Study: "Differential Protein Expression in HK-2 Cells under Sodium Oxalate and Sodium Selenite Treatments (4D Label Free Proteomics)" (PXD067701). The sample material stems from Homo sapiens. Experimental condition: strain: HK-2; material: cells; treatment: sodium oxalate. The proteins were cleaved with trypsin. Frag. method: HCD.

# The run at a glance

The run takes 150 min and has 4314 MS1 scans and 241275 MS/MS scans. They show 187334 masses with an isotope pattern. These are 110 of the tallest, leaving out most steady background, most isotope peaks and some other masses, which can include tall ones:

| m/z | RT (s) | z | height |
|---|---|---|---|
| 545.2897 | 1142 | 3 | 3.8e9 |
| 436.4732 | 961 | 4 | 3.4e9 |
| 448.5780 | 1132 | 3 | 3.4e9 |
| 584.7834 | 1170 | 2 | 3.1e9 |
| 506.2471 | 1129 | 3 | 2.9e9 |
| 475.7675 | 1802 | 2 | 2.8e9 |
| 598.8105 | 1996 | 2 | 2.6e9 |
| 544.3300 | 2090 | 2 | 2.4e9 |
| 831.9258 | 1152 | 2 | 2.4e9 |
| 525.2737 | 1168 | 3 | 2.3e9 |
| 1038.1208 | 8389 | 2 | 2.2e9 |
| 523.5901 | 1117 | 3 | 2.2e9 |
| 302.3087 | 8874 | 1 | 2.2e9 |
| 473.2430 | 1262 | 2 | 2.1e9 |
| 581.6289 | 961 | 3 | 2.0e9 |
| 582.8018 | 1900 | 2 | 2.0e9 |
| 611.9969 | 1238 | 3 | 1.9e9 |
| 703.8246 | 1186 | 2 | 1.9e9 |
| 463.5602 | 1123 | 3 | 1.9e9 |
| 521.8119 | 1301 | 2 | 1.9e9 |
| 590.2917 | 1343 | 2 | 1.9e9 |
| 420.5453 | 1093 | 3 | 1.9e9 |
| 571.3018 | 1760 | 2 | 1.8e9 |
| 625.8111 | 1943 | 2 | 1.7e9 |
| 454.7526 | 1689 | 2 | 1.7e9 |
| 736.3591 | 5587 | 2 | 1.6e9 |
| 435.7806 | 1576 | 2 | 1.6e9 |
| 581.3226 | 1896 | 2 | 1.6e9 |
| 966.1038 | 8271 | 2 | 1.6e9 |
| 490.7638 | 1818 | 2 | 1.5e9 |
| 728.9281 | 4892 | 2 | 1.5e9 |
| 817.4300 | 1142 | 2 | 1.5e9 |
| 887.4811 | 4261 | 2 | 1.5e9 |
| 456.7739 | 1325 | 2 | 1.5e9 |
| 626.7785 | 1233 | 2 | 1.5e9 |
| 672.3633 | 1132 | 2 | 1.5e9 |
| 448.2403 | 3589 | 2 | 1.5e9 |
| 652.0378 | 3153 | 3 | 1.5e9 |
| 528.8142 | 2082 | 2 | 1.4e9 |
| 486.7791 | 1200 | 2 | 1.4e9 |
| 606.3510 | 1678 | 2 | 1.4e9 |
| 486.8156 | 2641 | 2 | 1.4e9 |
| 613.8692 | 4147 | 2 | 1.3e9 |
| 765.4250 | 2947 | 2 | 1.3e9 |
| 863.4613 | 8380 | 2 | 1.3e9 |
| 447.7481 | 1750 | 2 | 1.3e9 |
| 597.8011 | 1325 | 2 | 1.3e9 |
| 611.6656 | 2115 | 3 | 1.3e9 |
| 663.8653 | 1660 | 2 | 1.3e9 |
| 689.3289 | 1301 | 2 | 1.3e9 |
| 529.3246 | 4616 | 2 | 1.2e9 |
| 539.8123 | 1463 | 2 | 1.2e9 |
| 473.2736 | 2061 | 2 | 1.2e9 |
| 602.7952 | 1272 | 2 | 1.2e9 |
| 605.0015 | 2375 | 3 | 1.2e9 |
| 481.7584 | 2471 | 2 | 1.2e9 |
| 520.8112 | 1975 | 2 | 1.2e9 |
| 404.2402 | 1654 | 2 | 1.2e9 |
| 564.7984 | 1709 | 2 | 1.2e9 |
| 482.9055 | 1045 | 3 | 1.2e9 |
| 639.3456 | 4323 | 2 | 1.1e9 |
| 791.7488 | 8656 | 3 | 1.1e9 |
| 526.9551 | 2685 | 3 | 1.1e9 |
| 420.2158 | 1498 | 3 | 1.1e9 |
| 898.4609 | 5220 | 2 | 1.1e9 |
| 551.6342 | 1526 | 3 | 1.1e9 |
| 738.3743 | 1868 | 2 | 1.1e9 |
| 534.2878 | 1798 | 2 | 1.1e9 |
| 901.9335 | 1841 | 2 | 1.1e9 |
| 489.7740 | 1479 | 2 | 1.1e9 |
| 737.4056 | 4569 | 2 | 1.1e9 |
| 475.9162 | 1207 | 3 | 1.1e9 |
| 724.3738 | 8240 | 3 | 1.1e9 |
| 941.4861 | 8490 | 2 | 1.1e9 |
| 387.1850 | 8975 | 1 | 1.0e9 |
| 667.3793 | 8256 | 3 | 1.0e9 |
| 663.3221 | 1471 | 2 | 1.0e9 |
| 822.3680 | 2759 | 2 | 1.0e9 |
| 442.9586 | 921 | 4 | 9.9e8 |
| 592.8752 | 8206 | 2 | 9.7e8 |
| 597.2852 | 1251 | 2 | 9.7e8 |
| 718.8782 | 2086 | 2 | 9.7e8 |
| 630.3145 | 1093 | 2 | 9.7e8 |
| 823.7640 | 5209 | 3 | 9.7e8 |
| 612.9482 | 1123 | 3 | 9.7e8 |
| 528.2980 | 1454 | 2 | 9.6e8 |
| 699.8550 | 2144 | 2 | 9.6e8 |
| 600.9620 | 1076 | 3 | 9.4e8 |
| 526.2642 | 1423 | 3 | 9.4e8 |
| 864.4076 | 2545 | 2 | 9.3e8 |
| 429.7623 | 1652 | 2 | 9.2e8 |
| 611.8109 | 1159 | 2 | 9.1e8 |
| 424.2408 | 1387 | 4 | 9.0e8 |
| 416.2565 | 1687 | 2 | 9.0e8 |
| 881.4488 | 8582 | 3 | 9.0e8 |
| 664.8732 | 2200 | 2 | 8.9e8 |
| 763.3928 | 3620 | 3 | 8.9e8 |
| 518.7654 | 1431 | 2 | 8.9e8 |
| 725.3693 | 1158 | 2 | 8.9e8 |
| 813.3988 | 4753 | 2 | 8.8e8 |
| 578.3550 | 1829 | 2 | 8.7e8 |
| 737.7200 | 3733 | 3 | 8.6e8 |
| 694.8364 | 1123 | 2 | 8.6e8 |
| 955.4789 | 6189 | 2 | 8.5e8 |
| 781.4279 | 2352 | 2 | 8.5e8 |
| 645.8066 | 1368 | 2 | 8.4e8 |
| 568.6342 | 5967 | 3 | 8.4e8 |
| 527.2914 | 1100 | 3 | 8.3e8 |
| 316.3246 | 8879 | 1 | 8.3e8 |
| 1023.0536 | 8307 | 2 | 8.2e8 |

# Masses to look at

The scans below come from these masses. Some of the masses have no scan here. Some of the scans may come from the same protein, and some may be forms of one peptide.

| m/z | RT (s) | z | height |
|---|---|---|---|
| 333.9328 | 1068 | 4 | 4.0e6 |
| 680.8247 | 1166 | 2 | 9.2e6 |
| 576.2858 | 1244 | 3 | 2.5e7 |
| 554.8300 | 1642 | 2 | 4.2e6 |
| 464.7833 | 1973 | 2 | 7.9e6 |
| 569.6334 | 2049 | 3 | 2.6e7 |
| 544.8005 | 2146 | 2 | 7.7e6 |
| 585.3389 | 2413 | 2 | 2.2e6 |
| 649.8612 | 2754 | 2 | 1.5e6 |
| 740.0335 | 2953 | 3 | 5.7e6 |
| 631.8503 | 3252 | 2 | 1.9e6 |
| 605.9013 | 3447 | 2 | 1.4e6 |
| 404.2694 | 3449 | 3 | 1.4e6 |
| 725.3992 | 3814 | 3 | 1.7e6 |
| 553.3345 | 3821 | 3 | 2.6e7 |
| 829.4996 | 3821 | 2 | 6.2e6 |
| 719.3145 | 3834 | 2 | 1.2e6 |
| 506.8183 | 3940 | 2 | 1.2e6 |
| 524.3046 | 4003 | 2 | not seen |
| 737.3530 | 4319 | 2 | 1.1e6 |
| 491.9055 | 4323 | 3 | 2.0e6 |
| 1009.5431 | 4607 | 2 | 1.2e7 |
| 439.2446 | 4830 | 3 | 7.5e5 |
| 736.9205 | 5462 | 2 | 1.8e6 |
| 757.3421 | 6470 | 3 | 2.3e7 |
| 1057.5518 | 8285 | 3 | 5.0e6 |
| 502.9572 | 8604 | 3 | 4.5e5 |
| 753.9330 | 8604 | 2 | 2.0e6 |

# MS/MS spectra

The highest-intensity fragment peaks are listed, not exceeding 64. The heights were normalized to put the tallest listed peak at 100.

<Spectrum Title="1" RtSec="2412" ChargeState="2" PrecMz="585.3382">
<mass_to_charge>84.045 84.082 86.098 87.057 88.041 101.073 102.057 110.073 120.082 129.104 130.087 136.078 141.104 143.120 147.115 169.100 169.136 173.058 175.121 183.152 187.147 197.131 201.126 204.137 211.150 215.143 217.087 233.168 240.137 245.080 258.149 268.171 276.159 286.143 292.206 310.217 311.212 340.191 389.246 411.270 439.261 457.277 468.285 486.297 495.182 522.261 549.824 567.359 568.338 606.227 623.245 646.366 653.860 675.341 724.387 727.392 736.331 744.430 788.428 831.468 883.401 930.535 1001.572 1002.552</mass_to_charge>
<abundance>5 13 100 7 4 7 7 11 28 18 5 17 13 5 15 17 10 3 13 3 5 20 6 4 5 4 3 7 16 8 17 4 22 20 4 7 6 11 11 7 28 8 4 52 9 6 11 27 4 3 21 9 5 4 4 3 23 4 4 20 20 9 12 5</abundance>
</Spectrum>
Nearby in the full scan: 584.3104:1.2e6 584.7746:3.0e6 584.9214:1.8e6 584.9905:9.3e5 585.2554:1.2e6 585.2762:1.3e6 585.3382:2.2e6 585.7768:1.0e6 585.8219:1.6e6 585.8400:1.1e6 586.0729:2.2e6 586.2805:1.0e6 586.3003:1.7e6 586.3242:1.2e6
Fragment matches: y1 175.121 | y6 744.430 | y7 831.468 | y8 930.535 | y9 1001.572 | y10++ 549.824 | b2 169.100 | b3 240.137 | a2 141.104 | internal-AVS 258.149 | internal-PAV 268.171 | imm E-H2O 84.045 | imm L/I 86.098 | imm D 88.041 | imm E 102.057
Call: APAVSEDLVIR, probability 80%; else another sequence or form, probability 20%
Protein: a variant or close relative of Torsin-1A-interacting protein 1 (TOR1AIP1, Q5JTV8), if the peptide is right

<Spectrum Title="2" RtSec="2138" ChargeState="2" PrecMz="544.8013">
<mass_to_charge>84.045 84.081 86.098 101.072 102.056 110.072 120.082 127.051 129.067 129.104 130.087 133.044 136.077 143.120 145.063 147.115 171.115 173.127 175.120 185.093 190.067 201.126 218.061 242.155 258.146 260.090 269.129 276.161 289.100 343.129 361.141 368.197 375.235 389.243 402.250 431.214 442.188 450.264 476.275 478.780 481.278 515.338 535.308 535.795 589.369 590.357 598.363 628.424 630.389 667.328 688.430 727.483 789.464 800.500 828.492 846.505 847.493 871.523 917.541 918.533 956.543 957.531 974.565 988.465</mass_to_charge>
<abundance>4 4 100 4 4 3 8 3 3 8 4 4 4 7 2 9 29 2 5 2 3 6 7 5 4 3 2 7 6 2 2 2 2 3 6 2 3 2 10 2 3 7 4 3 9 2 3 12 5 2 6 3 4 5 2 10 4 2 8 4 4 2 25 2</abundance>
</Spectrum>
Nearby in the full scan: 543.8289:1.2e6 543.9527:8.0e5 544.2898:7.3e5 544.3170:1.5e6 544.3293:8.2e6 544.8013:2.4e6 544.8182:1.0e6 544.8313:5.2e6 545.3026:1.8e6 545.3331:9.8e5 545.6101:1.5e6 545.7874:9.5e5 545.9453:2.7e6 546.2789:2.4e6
Fragment matches: y1 147.115 | y2 276.161 | y3 375.235 | y6 630.389 | y8 800.500 | y9 871.523 | b2 218.061 | b3 289.100 | y1-H2O 129.104 | y1-NH3 130.087 | y2-H2O 258.146 | a1 133.044 | a2 190.067 | prec-H2O++ 535.795 | internal-AGL 242.155 | imm E-H2O 84.045 | imm K-NH3 84.081 | imm L/I 86.098 | imm E 102.056
Call: C(+57.02)GAGLAAIVEK, probability 65%; else another sequence or form, probability 35%
Protein: Hexokinase HKDC1 (HKDC1, Q2TB90), if the peptide is right

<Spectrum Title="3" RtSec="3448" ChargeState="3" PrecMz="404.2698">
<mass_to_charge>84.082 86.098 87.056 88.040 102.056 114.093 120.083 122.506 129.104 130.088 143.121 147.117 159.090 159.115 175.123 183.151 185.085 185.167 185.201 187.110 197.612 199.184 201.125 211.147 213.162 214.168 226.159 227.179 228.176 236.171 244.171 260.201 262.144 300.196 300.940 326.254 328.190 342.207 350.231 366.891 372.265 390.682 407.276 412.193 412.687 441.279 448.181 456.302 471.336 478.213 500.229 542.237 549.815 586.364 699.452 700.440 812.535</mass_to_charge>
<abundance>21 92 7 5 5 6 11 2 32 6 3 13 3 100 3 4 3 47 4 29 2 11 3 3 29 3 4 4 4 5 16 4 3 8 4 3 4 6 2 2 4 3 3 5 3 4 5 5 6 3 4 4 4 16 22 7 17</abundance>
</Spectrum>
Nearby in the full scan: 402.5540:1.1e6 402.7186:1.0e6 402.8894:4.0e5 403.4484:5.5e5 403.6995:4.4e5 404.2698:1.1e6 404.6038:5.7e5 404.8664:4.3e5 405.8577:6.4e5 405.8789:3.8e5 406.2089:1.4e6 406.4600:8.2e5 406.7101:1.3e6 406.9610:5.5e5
Fragment matches: y1 147.117 | y2 244.171 | y3 372.265 | y4 471.336 | y4++ 236.171 | y5 586.364 | y6 699.452 | y6++ 350.231 | y7 812.535 | y8++ 456.302 | b2 187.110 | b3 300.196 | y1-H2O 129.104 | y1-NH3 130.088 | y2-H2O 226.159 | a2 159.115 | internal-VL-CO 185.167 | internal-II-CO 199.184 | internal-VL 213.162 | internal-II 227.179 | internal-VK 228.176 | internal-IDV 328.190 | internal-IID 342.207 | internal-VIID 441.279 | imm K-NH3 84.082 | imm L/I 86.098 | imm D 88.040 | internal-VL isotope 214.168
Call: SVLVIIDVKPK, probability 99%
Protein: 26S proteasome non-ATPase regulatory subunit 7 (PSMD7, P51665)

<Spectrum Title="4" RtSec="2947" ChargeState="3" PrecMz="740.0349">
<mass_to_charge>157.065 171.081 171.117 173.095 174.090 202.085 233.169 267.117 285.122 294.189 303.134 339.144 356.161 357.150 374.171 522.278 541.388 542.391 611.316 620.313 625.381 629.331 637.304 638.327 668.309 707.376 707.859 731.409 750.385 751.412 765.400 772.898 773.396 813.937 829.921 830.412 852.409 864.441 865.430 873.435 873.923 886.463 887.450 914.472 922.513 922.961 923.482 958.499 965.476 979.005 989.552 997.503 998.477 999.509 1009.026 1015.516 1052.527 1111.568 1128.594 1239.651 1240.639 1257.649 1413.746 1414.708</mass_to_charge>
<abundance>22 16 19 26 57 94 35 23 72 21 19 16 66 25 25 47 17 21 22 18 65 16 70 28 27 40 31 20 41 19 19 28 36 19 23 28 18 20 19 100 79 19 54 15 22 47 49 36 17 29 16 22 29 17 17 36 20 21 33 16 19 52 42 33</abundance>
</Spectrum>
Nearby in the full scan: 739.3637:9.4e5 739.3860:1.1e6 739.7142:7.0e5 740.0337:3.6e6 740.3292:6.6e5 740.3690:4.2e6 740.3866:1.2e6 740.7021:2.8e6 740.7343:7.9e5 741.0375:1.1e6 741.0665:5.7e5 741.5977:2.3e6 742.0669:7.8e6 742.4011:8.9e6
Fragment matches: nothing assigned
Call: none found

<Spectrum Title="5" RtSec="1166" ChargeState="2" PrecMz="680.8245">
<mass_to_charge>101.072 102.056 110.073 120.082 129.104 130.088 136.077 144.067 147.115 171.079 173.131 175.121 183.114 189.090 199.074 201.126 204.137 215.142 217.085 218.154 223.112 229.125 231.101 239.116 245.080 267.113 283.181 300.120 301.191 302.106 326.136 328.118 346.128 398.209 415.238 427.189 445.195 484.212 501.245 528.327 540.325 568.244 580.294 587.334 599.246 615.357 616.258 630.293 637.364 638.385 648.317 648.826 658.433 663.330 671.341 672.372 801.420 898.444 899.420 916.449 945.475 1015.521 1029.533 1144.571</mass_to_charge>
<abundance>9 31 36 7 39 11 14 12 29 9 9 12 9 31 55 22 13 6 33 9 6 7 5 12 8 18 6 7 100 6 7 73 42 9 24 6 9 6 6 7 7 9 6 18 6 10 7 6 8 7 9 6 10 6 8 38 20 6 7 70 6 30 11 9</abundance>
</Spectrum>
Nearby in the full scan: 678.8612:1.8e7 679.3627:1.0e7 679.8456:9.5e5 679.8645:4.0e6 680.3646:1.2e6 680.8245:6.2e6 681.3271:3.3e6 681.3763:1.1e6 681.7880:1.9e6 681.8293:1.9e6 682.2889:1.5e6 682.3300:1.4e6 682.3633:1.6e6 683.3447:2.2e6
Fragment matches: y1 147.115 | y2 204.137 | y3 301.191 | y4 415.238 | y5 528.327 | y6 615.357 | y7 672.372 | y8 801.420 | y9 916.449 | y10 1015.521 | y11 1144.571 | b2 217.085 | b3 346.128 | b4 445.195 | y1-H2O 129.104 | y1-NH3 130.088 | y3-H2O 283.181 | y4-NH3 398.209 | y9-H2O 898.444 | y9-NH3 899.420 | b2-H2O 199.074 | b3-H2O 328.118 | b4-H2O 427.189 | a2 189.090 | internal-SL-CO 173.131 | internal-SL-H2O 183.114 | internal-SL 201.126 | internal-TE 231.101 | internal-DE 245.080 | imm E 102.056
Call: DTEVDEGSLNPGK, probability 99%
Protein: Hexokinase HKDC1 (HKDC1, Q2TB90)

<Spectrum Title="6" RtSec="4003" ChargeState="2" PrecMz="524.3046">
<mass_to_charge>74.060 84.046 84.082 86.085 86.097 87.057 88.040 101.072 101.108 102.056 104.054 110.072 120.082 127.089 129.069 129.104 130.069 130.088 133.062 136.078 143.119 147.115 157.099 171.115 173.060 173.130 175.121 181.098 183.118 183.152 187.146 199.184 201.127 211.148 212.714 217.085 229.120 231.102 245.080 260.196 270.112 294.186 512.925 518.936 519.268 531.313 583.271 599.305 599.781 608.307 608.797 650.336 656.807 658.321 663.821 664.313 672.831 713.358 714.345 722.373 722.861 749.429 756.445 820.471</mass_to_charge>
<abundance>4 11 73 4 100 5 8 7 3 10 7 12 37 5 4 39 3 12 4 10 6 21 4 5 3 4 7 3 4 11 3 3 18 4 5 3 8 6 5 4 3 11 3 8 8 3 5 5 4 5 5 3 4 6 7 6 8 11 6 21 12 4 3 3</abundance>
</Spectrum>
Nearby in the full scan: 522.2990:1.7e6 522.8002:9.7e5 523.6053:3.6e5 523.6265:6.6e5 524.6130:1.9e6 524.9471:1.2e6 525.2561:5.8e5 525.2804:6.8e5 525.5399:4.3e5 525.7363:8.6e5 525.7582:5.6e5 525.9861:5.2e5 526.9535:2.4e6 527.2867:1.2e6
Fragment matches: nothing assigned
Call: no peptide assigned

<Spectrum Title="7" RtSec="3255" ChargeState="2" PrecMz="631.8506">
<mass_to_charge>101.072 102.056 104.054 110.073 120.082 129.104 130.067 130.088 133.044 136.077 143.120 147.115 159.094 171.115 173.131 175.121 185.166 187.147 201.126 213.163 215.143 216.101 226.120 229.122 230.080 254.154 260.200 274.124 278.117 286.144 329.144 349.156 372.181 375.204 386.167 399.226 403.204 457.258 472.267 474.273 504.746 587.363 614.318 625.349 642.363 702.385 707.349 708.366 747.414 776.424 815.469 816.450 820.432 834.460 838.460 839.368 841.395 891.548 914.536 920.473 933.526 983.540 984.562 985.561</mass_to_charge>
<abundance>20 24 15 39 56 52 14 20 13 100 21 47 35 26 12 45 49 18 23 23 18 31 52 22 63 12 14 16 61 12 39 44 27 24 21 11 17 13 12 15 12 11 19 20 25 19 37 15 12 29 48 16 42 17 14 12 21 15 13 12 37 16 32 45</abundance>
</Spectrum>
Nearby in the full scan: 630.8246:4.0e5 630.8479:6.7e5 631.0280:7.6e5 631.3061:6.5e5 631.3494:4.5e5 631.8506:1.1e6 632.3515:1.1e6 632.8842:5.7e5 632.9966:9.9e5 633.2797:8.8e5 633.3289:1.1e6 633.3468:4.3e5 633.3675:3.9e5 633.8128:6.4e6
Fragment matches: y1 147.115 | y3 375.204 | y4 474.273 | y5 587.363 | y6 702.385 | y7 815.469 | y8 914.536 | y9 985.561 | b2 278.117 | b3 349.156 | y1-H2O 129.104 | y1-NH3 130.088 | internal-AVLD 399.226 | imm Y 136.077
Call: YNAVLDLVNNK, probability 99%
Protein: Sulfhydryl oxidase 2 (QSOX2, Q6ZRP7)

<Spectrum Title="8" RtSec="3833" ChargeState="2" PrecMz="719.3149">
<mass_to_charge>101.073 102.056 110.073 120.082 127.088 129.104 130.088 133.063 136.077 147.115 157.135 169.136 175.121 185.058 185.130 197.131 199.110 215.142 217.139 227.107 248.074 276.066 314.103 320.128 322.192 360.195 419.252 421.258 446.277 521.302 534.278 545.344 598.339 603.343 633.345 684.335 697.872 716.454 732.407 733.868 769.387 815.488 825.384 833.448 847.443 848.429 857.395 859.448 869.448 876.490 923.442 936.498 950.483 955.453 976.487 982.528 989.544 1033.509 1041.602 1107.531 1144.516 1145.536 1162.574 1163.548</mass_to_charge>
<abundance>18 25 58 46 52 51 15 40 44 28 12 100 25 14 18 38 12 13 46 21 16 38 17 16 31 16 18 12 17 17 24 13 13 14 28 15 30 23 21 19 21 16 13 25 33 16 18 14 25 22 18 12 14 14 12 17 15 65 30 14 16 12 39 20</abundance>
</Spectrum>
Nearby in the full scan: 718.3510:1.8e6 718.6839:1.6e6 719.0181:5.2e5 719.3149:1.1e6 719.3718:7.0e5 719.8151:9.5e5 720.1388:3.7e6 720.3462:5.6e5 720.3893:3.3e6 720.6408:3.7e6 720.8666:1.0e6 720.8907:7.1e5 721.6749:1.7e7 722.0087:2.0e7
Fragment matches: y1 175.121 | y3 419.252 | y4 534.278 | y5 633.345 | y6 732.407 | y7 847.443 | y8 976.487 | y9 1033.509 | b2 276.066 | y10-NH3 1145.536 | a2 248.074 | imm E 102.056
Call: DC(+57.02)EGEDVVDMLR, probability 99%
Protein: Hexokinase HKDC1 (HKDC1, Q2TB90)

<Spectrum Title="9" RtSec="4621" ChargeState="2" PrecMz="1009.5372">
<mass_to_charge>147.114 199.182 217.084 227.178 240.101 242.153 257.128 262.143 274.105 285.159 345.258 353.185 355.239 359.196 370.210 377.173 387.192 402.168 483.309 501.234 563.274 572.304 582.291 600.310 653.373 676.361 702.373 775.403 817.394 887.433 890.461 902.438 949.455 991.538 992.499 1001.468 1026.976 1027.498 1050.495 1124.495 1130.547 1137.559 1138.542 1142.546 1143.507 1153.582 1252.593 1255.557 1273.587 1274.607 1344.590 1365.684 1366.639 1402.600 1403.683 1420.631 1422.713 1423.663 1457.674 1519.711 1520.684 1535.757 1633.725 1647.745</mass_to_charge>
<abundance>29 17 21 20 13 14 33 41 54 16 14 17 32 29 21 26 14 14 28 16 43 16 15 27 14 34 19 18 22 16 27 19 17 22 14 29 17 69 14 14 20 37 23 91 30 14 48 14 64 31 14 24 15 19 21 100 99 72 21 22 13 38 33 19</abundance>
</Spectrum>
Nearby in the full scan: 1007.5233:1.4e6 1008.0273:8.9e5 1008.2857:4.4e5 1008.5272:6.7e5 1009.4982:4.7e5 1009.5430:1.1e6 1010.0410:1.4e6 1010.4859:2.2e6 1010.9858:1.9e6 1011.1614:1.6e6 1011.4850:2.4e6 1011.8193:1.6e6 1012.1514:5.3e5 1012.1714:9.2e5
Fragment matches: y1 147.114 | y3 345.258 | y8 949.455 | y9 1050.495 | y10 1137.559 | y11 1252.593 | y12 1365.684 | y13 1422.713 | y14 1535.757 | b2 227.178 | b3 355.239 | y16-H2O++ 887.433 | a2 199.182
Call: ILQQLGLDSTC(+57.02)EDSIVVK, probability 90%
Protein: Hexokinase HKDC1 (HKDC1, Q2TB90)

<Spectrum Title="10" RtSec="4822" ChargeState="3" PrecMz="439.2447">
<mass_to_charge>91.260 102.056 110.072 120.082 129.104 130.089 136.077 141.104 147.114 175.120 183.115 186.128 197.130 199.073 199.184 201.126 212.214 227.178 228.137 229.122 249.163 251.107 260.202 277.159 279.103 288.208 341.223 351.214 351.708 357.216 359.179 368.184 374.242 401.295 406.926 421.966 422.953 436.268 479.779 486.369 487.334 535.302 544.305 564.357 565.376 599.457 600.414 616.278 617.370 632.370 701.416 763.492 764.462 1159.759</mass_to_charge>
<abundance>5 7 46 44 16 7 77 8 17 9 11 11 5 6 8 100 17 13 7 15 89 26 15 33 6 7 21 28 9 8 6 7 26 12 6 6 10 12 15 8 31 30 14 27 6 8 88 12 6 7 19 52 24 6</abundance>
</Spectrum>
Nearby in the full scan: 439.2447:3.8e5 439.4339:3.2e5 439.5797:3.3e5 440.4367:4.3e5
Fragment matches: y1 175.120 | y2 288.208 | y3 401.295 | y4 564.357 | y5 701.416 | y5++ 351.214 | y7++ 436.268 | y8++ 479.779 | y9++ 544.305 | b2 229.122 | y9-H2O++ 535.302 | a2 201.126 | imm E 102.056 | imm H 110.072 | imm Y 136.077
Call: DLESGLHYLLR, probability 99%
Protein: Sulfhydryl oxidase 2 (QSOX2, Q6ZRP7)

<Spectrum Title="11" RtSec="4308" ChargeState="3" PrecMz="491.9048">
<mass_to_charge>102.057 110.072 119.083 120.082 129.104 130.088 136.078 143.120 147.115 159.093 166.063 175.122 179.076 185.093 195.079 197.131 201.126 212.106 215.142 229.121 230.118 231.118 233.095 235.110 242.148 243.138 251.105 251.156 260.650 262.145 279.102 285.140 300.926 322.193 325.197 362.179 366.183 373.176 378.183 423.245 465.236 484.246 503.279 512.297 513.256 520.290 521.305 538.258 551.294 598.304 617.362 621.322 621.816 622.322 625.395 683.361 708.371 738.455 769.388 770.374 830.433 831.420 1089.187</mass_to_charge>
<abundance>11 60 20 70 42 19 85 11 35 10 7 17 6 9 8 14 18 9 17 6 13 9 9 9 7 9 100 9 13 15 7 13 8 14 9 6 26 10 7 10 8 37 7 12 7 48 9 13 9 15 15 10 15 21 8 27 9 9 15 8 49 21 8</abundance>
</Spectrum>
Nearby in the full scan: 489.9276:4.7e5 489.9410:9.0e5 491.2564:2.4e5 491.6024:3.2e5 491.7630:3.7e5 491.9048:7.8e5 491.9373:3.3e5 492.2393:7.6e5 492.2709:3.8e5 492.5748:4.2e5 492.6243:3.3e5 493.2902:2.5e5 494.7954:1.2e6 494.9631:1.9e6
Fragment matches: y1 175.122 | y2 322.193 | y3 423.245 | y4 520.290 | y4++ 260.650 | y5 683.361 | y6 830.433 | y7++ 484.246 | y9++ 598.304 | b2 279.102 | a2 251.105 | internal-DI-CO 201.126 | internal-DI 229.121 | internal-IH 251.156 | internal-HF 285.140 | internal-YPT 362.179 | internal-DIH 366.183 | internal-DIHF 513.256 | imm H 110.072 | imm F 120.082 | imm Y 136.078
Call: DYDIHFYPTFR, probability 99%
Protein: Sulfhydryl oxidase 2 (QSOX2, Q6ZRP7)

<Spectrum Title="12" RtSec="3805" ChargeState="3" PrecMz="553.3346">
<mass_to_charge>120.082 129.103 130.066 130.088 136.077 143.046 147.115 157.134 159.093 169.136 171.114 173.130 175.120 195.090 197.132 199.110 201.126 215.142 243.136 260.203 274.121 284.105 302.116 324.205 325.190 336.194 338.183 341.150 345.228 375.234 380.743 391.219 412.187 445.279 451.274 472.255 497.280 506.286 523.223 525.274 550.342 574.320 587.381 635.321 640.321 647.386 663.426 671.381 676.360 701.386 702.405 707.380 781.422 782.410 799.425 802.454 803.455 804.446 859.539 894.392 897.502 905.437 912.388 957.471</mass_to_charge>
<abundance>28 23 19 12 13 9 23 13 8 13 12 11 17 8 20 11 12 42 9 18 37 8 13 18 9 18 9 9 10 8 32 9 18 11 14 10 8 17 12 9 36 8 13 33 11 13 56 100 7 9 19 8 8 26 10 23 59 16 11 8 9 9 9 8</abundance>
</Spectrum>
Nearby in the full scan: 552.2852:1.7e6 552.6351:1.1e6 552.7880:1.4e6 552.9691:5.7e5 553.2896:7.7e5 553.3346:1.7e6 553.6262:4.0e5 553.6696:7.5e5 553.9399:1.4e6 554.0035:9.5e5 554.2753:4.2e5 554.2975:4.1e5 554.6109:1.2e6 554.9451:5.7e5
Fragment matches: y1 147.115 | y2 260.203 | y4 445.279 | y5 574.320 | y6 671.381 | y6++ 336.194 | y7 799.425 | b2 201.126 | b3 338.183 | b4 451.274 | b5 550.342 | b6 663.426 | b7++ 380.743 | b8 859.539 | y1-H2O 129.103 | y1-NH3 130.088 | y7-H2O 781.422 | y7-NH3 782.410 | y7-H2O++ 391.219 | a2 173.130 | internal-PVQ 325.190 | internal-PEN 341.150 | internal-PENA 412.187 | internal-PENAL 525.274
Call: ISHLVLPVQPENALK, probability 99%
Protein: Torsin-1A-interacting protein 1 (TOR1AIP1, Q5JTV8)

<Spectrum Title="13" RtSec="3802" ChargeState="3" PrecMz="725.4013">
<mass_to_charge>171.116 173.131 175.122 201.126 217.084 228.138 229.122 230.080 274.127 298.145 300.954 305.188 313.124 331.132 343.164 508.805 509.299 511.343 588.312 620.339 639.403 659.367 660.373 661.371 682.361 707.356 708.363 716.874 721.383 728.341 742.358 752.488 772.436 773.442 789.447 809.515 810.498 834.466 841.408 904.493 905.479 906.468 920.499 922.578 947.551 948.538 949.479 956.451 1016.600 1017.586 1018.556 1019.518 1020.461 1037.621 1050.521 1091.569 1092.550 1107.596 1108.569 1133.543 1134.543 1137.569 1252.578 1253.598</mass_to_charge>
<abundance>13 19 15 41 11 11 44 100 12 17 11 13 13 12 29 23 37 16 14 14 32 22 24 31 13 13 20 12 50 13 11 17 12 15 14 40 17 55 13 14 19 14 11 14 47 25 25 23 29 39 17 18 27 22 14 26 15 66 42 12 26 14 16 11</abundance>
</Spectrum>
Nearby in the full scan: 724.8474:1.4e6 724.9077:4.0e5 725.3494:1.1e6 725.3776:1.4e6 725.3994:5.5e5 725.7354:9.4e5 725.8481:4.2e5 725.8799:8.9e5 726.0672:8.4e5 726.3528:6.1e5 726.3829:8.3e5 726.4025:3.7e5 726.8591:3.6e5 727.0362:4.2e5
Fragment matches: y3++ 173.131 | y7 789.447 | y8 949.479 | y9 1050.521 | y10 1137.569 | y11 1252.578 | b4 511.343 | b5 639.403 | b6 752.488 | b7 809.515 | b9 1037.621 | b16-H2O++ 906.468
Call: RILQQLGLDSTC(+57.02)EDSIVVK, probability 99%
Protein: Hexokinase HKDC1 (HKDC1, Q2TB90)

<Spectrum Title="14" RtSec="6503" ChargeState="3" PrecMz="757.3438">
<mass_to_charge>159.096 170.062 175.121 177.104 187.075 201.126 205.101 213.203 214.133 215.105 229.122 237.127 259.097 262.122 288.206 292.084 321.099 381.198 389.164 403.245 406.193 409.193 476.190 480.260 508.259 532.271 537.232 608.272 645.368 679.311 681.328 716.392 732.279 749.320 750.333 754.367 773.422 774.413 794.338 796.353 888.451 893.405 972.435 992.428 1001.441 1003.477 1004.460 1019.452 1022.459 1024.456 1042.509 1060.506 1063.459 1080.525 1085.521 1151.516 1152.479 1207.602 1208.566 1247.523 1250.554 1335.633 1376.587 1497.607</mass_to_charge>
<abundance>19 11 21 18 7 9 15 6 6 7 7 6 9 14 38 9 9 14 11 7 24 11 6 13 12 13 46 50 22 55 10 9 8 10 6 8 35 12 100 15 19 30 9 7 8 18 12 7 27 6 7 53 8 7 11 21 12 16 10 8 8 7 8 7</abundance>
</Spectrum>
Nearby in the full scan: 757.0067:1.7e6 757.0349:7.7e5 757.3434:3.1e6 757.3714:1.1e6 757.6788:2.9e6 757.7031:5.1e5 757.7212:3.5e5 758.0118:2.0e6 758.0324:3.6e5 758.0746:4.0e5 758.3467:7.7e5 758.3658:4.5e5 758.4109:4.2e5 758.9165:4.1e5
Fragment matches: y1 175.121 | y2 288.206 | y4 532.271 | y5 645.368 | y6 716.392 | y7 773.422 | y8 888.451 | y9 1003.477 | y10 1060.506 | y13 1335.633 | b2 292.084 | b9 1063.459 | b13 1497.607 | y10-H2O 1042.509 | b6-NH3 732.279 | imm W 159.096
Call: MC(+57.02)INTEWGAFGDDGALEDIR, probability 99%
Protein: Hexokinase HKDC1 (HKDC1, Q2TB90)

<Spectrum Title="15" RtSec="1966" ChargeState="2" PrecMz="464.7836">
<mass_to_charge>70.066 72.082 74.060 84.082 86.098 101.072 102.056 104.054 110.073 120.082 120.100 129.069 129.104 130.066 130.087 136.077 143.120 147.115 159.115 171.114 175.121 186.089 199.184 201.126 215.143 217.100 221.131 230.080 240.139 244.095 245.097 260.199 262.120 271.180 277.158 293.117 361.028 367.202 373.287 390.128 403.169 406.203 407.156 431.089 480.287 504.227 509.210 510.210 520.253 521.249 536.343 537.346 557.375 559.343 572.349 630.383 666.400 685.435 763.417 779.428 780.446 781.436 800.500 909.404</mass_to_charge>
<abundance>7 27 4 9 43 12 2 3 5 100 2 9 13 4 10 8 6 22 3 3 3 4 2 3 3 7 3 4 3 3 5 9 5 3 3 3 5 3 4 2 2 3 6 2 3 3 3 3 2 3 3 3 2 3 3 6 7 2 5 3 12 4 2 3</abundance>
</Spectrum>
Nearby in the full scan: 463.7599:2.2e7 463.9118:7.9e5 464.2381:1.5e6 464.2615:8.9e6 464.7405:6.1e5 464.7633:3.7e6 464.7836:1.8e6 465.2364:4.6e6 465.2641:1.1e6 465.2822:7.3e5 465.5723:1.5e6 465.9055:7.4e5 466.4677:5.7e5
Fragment matches: y1 147.115 | y5 559.343 | y6 630.383 | y8 800.500 | b2 129.069 | b3 186.089 | y1-H2O 129.104 | y1-NH3 130.087 | a2 101.072 | imm V 72.082 | imm K-NH3 84.082 | imm L/I 86.098 | imm E 102.056
Call: GAGLAAIVEK, probability 75%; else another sequence or form, probability 25%
Protein: Hexokinase HKDC1 (HKDC1, Q2TB90), if the peptide is right

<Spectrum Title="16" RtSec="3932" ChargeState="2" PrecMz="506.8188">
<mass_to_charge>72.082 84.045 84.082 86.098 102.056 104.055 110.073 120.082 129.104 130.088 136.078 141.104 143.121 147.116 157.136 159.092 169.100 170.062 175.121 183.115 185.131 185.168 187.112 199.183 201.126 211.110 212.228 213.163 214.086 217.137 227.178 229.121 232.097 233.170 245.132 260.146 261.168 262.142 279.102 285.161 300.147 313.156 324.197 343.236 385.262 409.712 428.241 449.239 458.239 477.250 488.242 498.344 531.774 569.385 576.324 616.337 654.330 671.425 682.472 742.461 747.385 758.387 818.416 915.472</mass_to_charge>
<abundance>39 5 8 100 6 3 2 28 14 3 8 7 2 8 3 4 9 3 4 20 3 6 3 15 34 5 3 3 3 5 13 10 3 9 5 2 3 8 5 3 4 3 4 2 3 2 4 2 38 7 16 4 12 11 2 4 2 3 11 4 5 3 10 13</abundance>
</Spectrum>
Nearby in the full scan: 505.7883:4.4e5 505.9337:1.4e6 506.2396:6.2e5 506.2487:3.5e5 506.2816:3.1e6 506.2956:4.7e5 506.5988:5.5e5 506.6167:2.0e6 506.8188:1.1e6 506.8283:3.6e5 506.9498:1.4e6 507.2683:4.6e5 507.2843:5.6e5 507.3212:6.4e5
Fragment matches: y1 175.121 | y3 385.262 | y4 498.344 | y5 569.385 | y6 682.472 | b3 232.097 | b3-H2O 214.086 | b4-H2O 313.156 | imm V 72.082 | imm L/I 86.098
Call: SGSVLALPLR, probability 80%; else another sequence or form, probability 20%
Protein: Ribosomal oxygenase 1 (RIOX1, Q9H6W3), if the peptide is right

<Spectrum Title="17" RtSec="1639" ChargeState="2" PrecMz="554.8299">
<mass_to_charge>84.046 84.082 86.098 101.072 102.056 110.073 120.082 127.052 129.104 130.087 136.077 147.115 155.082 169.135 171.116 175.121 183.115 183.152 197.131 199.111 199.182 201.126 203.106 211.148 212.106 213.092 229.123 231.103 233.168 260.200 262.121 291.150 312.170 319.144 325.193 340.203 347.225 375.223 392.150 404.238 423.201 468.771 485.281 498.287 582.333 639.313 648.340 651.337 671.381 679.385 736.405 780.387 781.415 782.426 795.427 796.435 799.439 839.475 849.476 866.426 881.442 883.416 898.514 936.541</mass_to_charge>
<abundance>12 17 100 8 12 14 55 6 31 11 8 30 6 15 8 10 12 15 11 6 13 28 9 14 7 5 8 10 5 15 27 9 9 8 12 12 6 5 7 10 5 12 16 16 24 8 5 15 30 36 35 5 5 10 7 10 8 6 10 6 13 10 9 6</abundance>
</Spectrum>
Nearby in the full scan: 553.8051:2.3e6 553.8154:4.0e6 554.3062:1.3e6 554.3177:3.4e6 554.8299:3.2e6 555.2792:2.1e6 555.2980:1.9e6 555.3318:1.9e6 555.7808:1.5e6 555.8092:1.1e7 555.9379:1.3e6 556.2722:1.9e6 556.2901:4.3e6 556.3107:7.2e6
Compared with scan 12, this peptide measures about 549.34 Da lighter. Shared peaks include that scan's y1, y2, y6 and y7.
Fragment matches: y1 147.115 | y2 260.200 | y6 671.381 | y7 799.439 | y8 898.514 | y9++ 498.287 | b2 211.148 | y1-H2O 129.104 | y1-NH3 130.087 | a2 183.152 | internal-PVQ 325.193 | imm E-H2O 84.046 | imm K-NH3 84.082 | imm L/I 86.098 | imm Q 101.072 | imm E 102.056
Call: LPVQPENALK, probability 99%
Protein: Torsin-1A-interacting protein 1 (TOR1AIP1, Q5JTV8)

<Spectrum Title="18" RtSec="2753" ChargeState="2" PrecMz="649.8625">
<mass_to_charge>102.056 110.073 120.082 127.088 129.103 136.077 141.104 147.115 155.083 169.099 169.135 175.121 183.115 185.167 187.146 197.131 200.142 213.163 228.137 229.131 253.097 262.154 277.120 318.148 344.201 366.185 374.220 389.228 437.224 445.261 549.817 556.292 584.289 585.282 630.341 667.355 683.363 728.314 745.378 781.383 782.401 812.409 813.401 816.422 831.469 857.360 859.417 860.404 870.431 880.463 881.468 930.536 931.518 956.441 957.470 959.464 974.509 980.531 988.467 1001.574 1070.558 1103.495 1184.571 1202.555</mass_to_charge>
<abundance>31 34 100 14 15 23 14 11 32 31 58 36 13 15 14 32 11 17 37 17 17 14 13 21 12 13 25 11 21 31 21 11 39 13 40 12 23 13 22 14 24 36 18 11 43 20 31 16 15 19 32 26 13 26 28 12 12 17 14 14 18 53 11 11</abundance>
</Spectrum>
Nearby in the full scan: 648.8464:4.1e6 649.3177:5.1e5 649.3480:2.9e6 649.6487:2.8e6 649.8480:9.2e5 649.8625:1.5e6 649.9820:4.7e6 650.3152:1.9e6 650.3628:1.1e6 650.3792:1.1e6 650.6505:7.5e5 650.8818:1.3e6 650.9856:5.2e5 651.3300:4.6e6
Fragment matches: y1 175.121 | y7 831.469 | y8 930.536 | y9 1001.574 | y10++ 549.817 | a1 102.056
Call: EAPAVSEDLVIR, probability 80%; else another sequence or form, probability 20%
Protein: a variant or close relative of Torsin-1A-interacting protein 1 (TOR1AIP1, Q5JTV8), if the peptide is right

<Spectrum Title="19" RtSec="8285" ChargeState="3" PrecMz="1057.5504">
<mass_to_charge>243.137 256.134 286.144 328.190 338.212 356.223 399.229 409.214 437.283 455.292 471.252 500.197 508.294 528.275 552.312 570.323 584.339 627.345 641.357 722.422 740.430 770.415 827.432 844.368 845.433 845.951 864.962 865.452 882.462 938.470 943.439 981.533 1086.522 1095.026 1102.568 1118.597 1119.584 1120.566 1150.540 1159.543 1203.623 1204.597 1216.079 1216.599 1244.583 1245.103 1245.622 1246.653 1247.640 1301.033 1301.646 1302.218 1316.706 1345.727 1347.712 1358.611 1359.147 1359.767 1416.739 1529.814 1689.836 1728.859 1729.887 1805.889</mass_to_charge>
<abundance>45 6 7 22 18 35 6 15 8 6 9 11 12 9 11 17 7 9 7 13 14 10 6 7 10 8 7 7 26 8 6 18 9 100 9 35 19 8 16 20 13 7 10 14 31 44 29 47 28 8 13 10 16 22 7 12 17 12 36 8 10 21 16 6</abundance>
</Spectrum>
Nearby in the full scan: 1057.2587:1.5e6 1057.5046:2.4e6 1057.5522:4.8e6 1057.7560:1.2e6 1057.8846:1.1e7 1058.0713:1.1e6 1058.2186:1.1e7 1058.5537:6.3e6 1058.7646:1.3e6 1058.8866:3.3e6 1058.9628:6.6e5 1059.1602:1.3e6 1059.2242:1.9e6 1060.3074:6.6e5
Fragment matches: y3 409.214 | y4 508.294 | y6 722.422 | y7 882.462 | y8 981.533 | y9 1118.597 | y10 1246.653 | y11 1345.727 | y12 1416.739 | y13 1529.814 | y14 1689.836 | y14++ 845.433 | y16++ 938.470 | y19++ 1095.026 | y20++ 1159.543 | y21++ 1216.079 | y22++ 1244.583 | b2 243.137 | b3 356.223 | b4 455.292 | b5 570.323 | b7 740.430 | y20-H2O++ 1150.540 | b3-H2O 338.212 | b4-H2O 437.283 | b5-H2O 552.312 | b20-H2O++ 1086.522 | b22-NH3++ 1216.599 | internal-DLG 286.144 | internal-LVD 328.190 | internal-DLGL 399.229
Call: EILVDLGLEPSEADC(+57.02)IAVQHVC(+57.02)TIVSFR, probability 99%
Protein: Hexokinase HKDC1 (HKDC1, Q2TB90)

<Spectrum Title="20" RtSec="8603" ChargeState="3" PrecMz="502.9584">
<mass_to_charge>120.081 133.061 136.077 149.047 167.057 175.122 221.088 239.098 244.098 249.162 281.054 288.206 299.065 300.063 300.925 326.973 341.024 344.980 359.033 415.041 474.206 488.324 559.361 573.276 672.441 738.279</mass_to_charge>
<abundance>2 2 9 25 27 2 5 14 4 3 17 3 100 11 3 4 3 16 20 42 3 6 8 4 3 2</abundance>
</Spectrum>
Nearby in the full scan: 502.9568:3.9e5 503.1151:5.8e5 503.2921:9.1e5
Fragment matches: y1 175.122 | y2 288.206 | y4 488.324 | y5 559.361 | y6 672.441 | b2 244.098 | b4 474.206 | b5 573.276 | imm Y 136.077
Call: DQMVVVYLASLIR, probability 90%
Protein: 26S proteasome non-ATPase regulatory subunit 7 (PSMD7, P51665)

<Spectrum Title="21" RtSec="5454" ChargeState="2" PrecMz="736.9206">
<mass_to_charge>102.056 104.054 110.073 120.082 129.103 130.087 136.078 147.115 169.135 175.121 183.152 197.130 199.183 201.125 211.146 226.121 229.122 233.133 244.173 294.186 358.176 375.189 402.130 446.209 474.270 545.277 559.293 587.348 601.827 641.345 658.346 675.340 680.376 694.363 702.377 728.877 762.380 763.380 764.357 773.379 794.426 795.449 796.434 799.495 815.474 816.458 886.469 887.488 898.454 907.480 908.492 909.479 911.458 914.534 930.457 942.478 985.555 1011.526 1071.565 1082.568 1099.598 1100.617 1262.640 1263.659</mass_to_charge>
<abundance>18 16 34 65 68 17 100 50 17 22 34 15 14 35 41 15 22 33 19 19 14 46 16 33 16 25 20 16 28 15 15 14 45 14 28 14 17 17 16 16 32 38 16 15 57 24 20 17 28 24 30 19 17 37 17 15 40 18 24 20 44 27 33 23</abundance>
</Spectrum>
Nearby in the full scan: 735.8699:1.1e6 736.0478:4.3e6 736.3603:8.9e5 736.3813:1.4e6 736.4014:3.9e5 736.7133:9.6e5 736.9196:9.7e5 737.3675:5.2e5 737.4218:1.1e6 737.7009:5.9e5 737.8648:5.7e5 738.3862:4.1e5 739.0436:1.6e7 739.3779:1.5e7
Relative to scan 7, this peptide measures about 210.14 Da heavier. The peaks in common include scan 7's y1, y4, y5, y6, y7, y8 and y9. Shifted by that mass: scan 7's b3 to 559.293 (b5 here).
Fragment matches: y1 147.115 | y4 474.270 | y5 587.348 | y6 702.377 | y7 815.474 | y8 914.534 | y9 985.555 | y10 1099.598 | y12++ 680.376 | b2 211.146 | b5 559.293 | b6 658.346 | b8 886.469 | y1-H2O 129.103 | y1-NH3 130.087 | y3-NH3 358.176 | y10-NH3 1082.568 | a2 183.152 | internal-PYNA 446.209 | internal-PYNAV 545.277 | imm Y 136.078
Call: IPYNAVLDLVNNK, probability 99%
Protein: Sulfhydryl oxidase 2 (QSOX2, Q6ZRP7)

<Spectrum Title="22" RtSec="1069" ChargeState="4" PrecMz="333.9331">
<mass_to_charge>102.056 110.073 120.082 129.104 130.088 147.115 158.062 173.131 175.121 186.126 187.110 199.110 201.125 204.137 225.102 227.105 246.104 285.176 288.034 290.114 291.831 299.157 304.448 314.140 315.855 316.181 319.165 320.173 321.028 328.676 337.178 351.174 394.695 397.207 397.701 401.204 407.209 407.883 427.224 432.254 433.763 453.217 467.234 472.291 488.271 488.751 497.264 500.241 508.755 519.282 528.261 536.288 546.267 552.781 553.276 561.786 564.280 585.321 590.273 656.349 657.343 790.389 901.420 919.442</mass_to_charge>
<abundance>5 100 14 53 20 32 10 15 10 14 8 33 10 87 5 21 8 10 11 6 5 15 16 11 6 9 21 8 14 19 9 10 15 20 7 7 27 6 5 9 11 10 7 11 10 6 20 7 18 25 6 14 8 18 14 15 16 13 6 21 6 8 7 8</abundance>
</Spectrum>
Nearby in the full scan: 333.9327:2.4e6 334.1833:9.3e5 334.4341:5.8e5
Fragment matches: y1 147.115 | y2 204.137 | y3 319.165 | y4 432.254 | y5 519.282 | y6 656.349 | y6++ 328.676 | y7++ 397.207 | y9++ 497.264 | y10++ 561.786 | y11+++ 407.209 | b4 427.224 | y1-H2O 129.104 | y1-NH3 130.088 | y2-H2O 186.126 | y2-NH3 187.110 | y9-NH3++ 488.751 | y10-H2O++ 552.781 | y10-NH3++ 553.276 | internal-SL-CO 173.131 | internal-PE-CO 199.110 | internal-SL 201.125 | internal-HS 225.102 | internal-PE 227.105 | internal-PES 314.140 | internal-HSLD 453.217 | internal-ESLH 467.234 | internal-PESLH 564.280 | imm E 102.056 | imm H 110.073
Call: LPESLHHSLDGK, probability 99%
Protein: Sulfhydryl oxidase 2 (QSOX2, Q6ZRP7)

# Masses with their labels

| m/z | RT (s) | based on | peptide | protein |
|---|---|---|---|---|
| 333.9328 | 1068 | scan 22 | LPESLHHSLDGK | QSOX2 |
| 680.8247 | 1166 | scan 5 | DTEVDEGSLNPGK | HKDC1 |
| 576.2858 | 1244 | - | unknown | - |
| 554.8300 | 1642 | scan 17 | LPVQPENALK | TOR1AIP1 |
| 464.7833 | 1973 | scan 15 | GAGLAAIVEK (uncertain) | HKDC1, if the peptide is right |
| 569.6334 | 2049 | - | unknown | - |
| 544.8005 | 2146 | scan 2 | C(+57.02)GAGLAAIVEK (uncertain) | HKDC1, if the peptide is right |
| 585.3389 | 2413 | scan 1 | APAVSEDLVIR (uncertain) | a variant or close relative of TOR1AIP1, if the peptide is right |
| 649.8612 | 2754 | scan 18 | EAPAVSEDLVIR (uncertain) | a variant or close relative of TOR1AIP1, if the peptide is right |
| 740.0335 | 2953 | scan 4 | unknown | - |
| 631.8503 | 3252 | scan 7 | YNAVLDLVNNK | QSOX2 |
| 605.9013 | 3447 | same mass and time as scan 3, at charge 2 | SVLVIIDVKPK | PSMD7 |
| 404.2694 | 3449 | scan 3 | SVLVIIDVKPK | PSMD7 |
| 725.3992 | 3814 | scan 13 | RILQQLGLDSTC(+57.02)EDSIVVK | HKDC1 |
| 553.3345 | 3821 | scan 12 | ISHLVLPVQPENALK | TOR1AIP1 |
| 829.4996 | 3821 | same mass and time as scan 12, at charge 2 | ISHLVLPVQPENALK | TOR1AIP1 |
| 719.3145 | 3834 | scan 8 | DC(+57.02)EGEDVVDMLR | HKDC1 |
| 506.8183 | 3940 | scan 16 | SGSVLALPLR (uncertain) | RIOX1, if the peptide is right |
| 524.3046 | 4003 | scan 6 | unknown | - |
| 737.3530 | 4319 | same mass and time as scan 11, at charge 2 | DYDIHFYPTFR | QSOX2 |
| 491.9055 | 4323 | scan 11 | DYDIHFYPTFR | QSOX2 |
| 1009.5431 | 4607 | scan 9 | ILQQLGLDSTC(+57.02)EDSIVVK | HKDC1 |
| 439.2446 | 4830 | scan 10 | DLESGLHYLLR | QSOX2 |
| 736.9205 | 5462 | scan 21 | IPYNAVLDLVNNK | QSOX2 |
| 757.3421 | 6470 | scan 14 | MC(+57.02)INTEWGAFGDDGALEDIR | HKDC1 |
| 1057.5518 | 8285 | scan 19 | EILVDLGLEPSEADC(+57.02)IAVQHVC(+57.02)TIVSFR | HKDC1 |
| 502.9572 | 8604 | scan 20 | DQMVVVYLASLIR | PSMD7 |
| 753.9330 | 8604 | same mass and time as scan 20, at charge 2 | DQMVVVYLASLIR | PSMD7 |

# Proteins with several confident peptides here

- Scans 3 and 20: 2 peptides of 26S proteasome non-ATPase regulatory subunit 7 (PSMD7, P51665). These scans cover residues 119-129 and 255-267 of its 324 residues.
- Scans 5, 8, 9, 13, 14 and 19: 6 peptides of Hexokinase HKDC1 (HKDC1, Q2TB90). These scans cover residues 255-274, 354-381, 626-637, 725-737 and 801-819 of its 917 residues. Scans 2 and 15 may belong here too.
- Scans 7, 10, 11, 21 and 22: 5 peptides of Sulfhydryl oxidase 2 (QSOX2, Q6ZRP7). These scans cover residues 133-143, 326-336, 389-401 and 621-632 of its 698 residues.
- Scans 12 and 17: 2 peptides of Torsin-1A-interacting protein 1 (TOR1AIP1, Q5JTV8). These scans cover residues 564-578 of its 583 residues. Scans 1 and 18 may belong here too.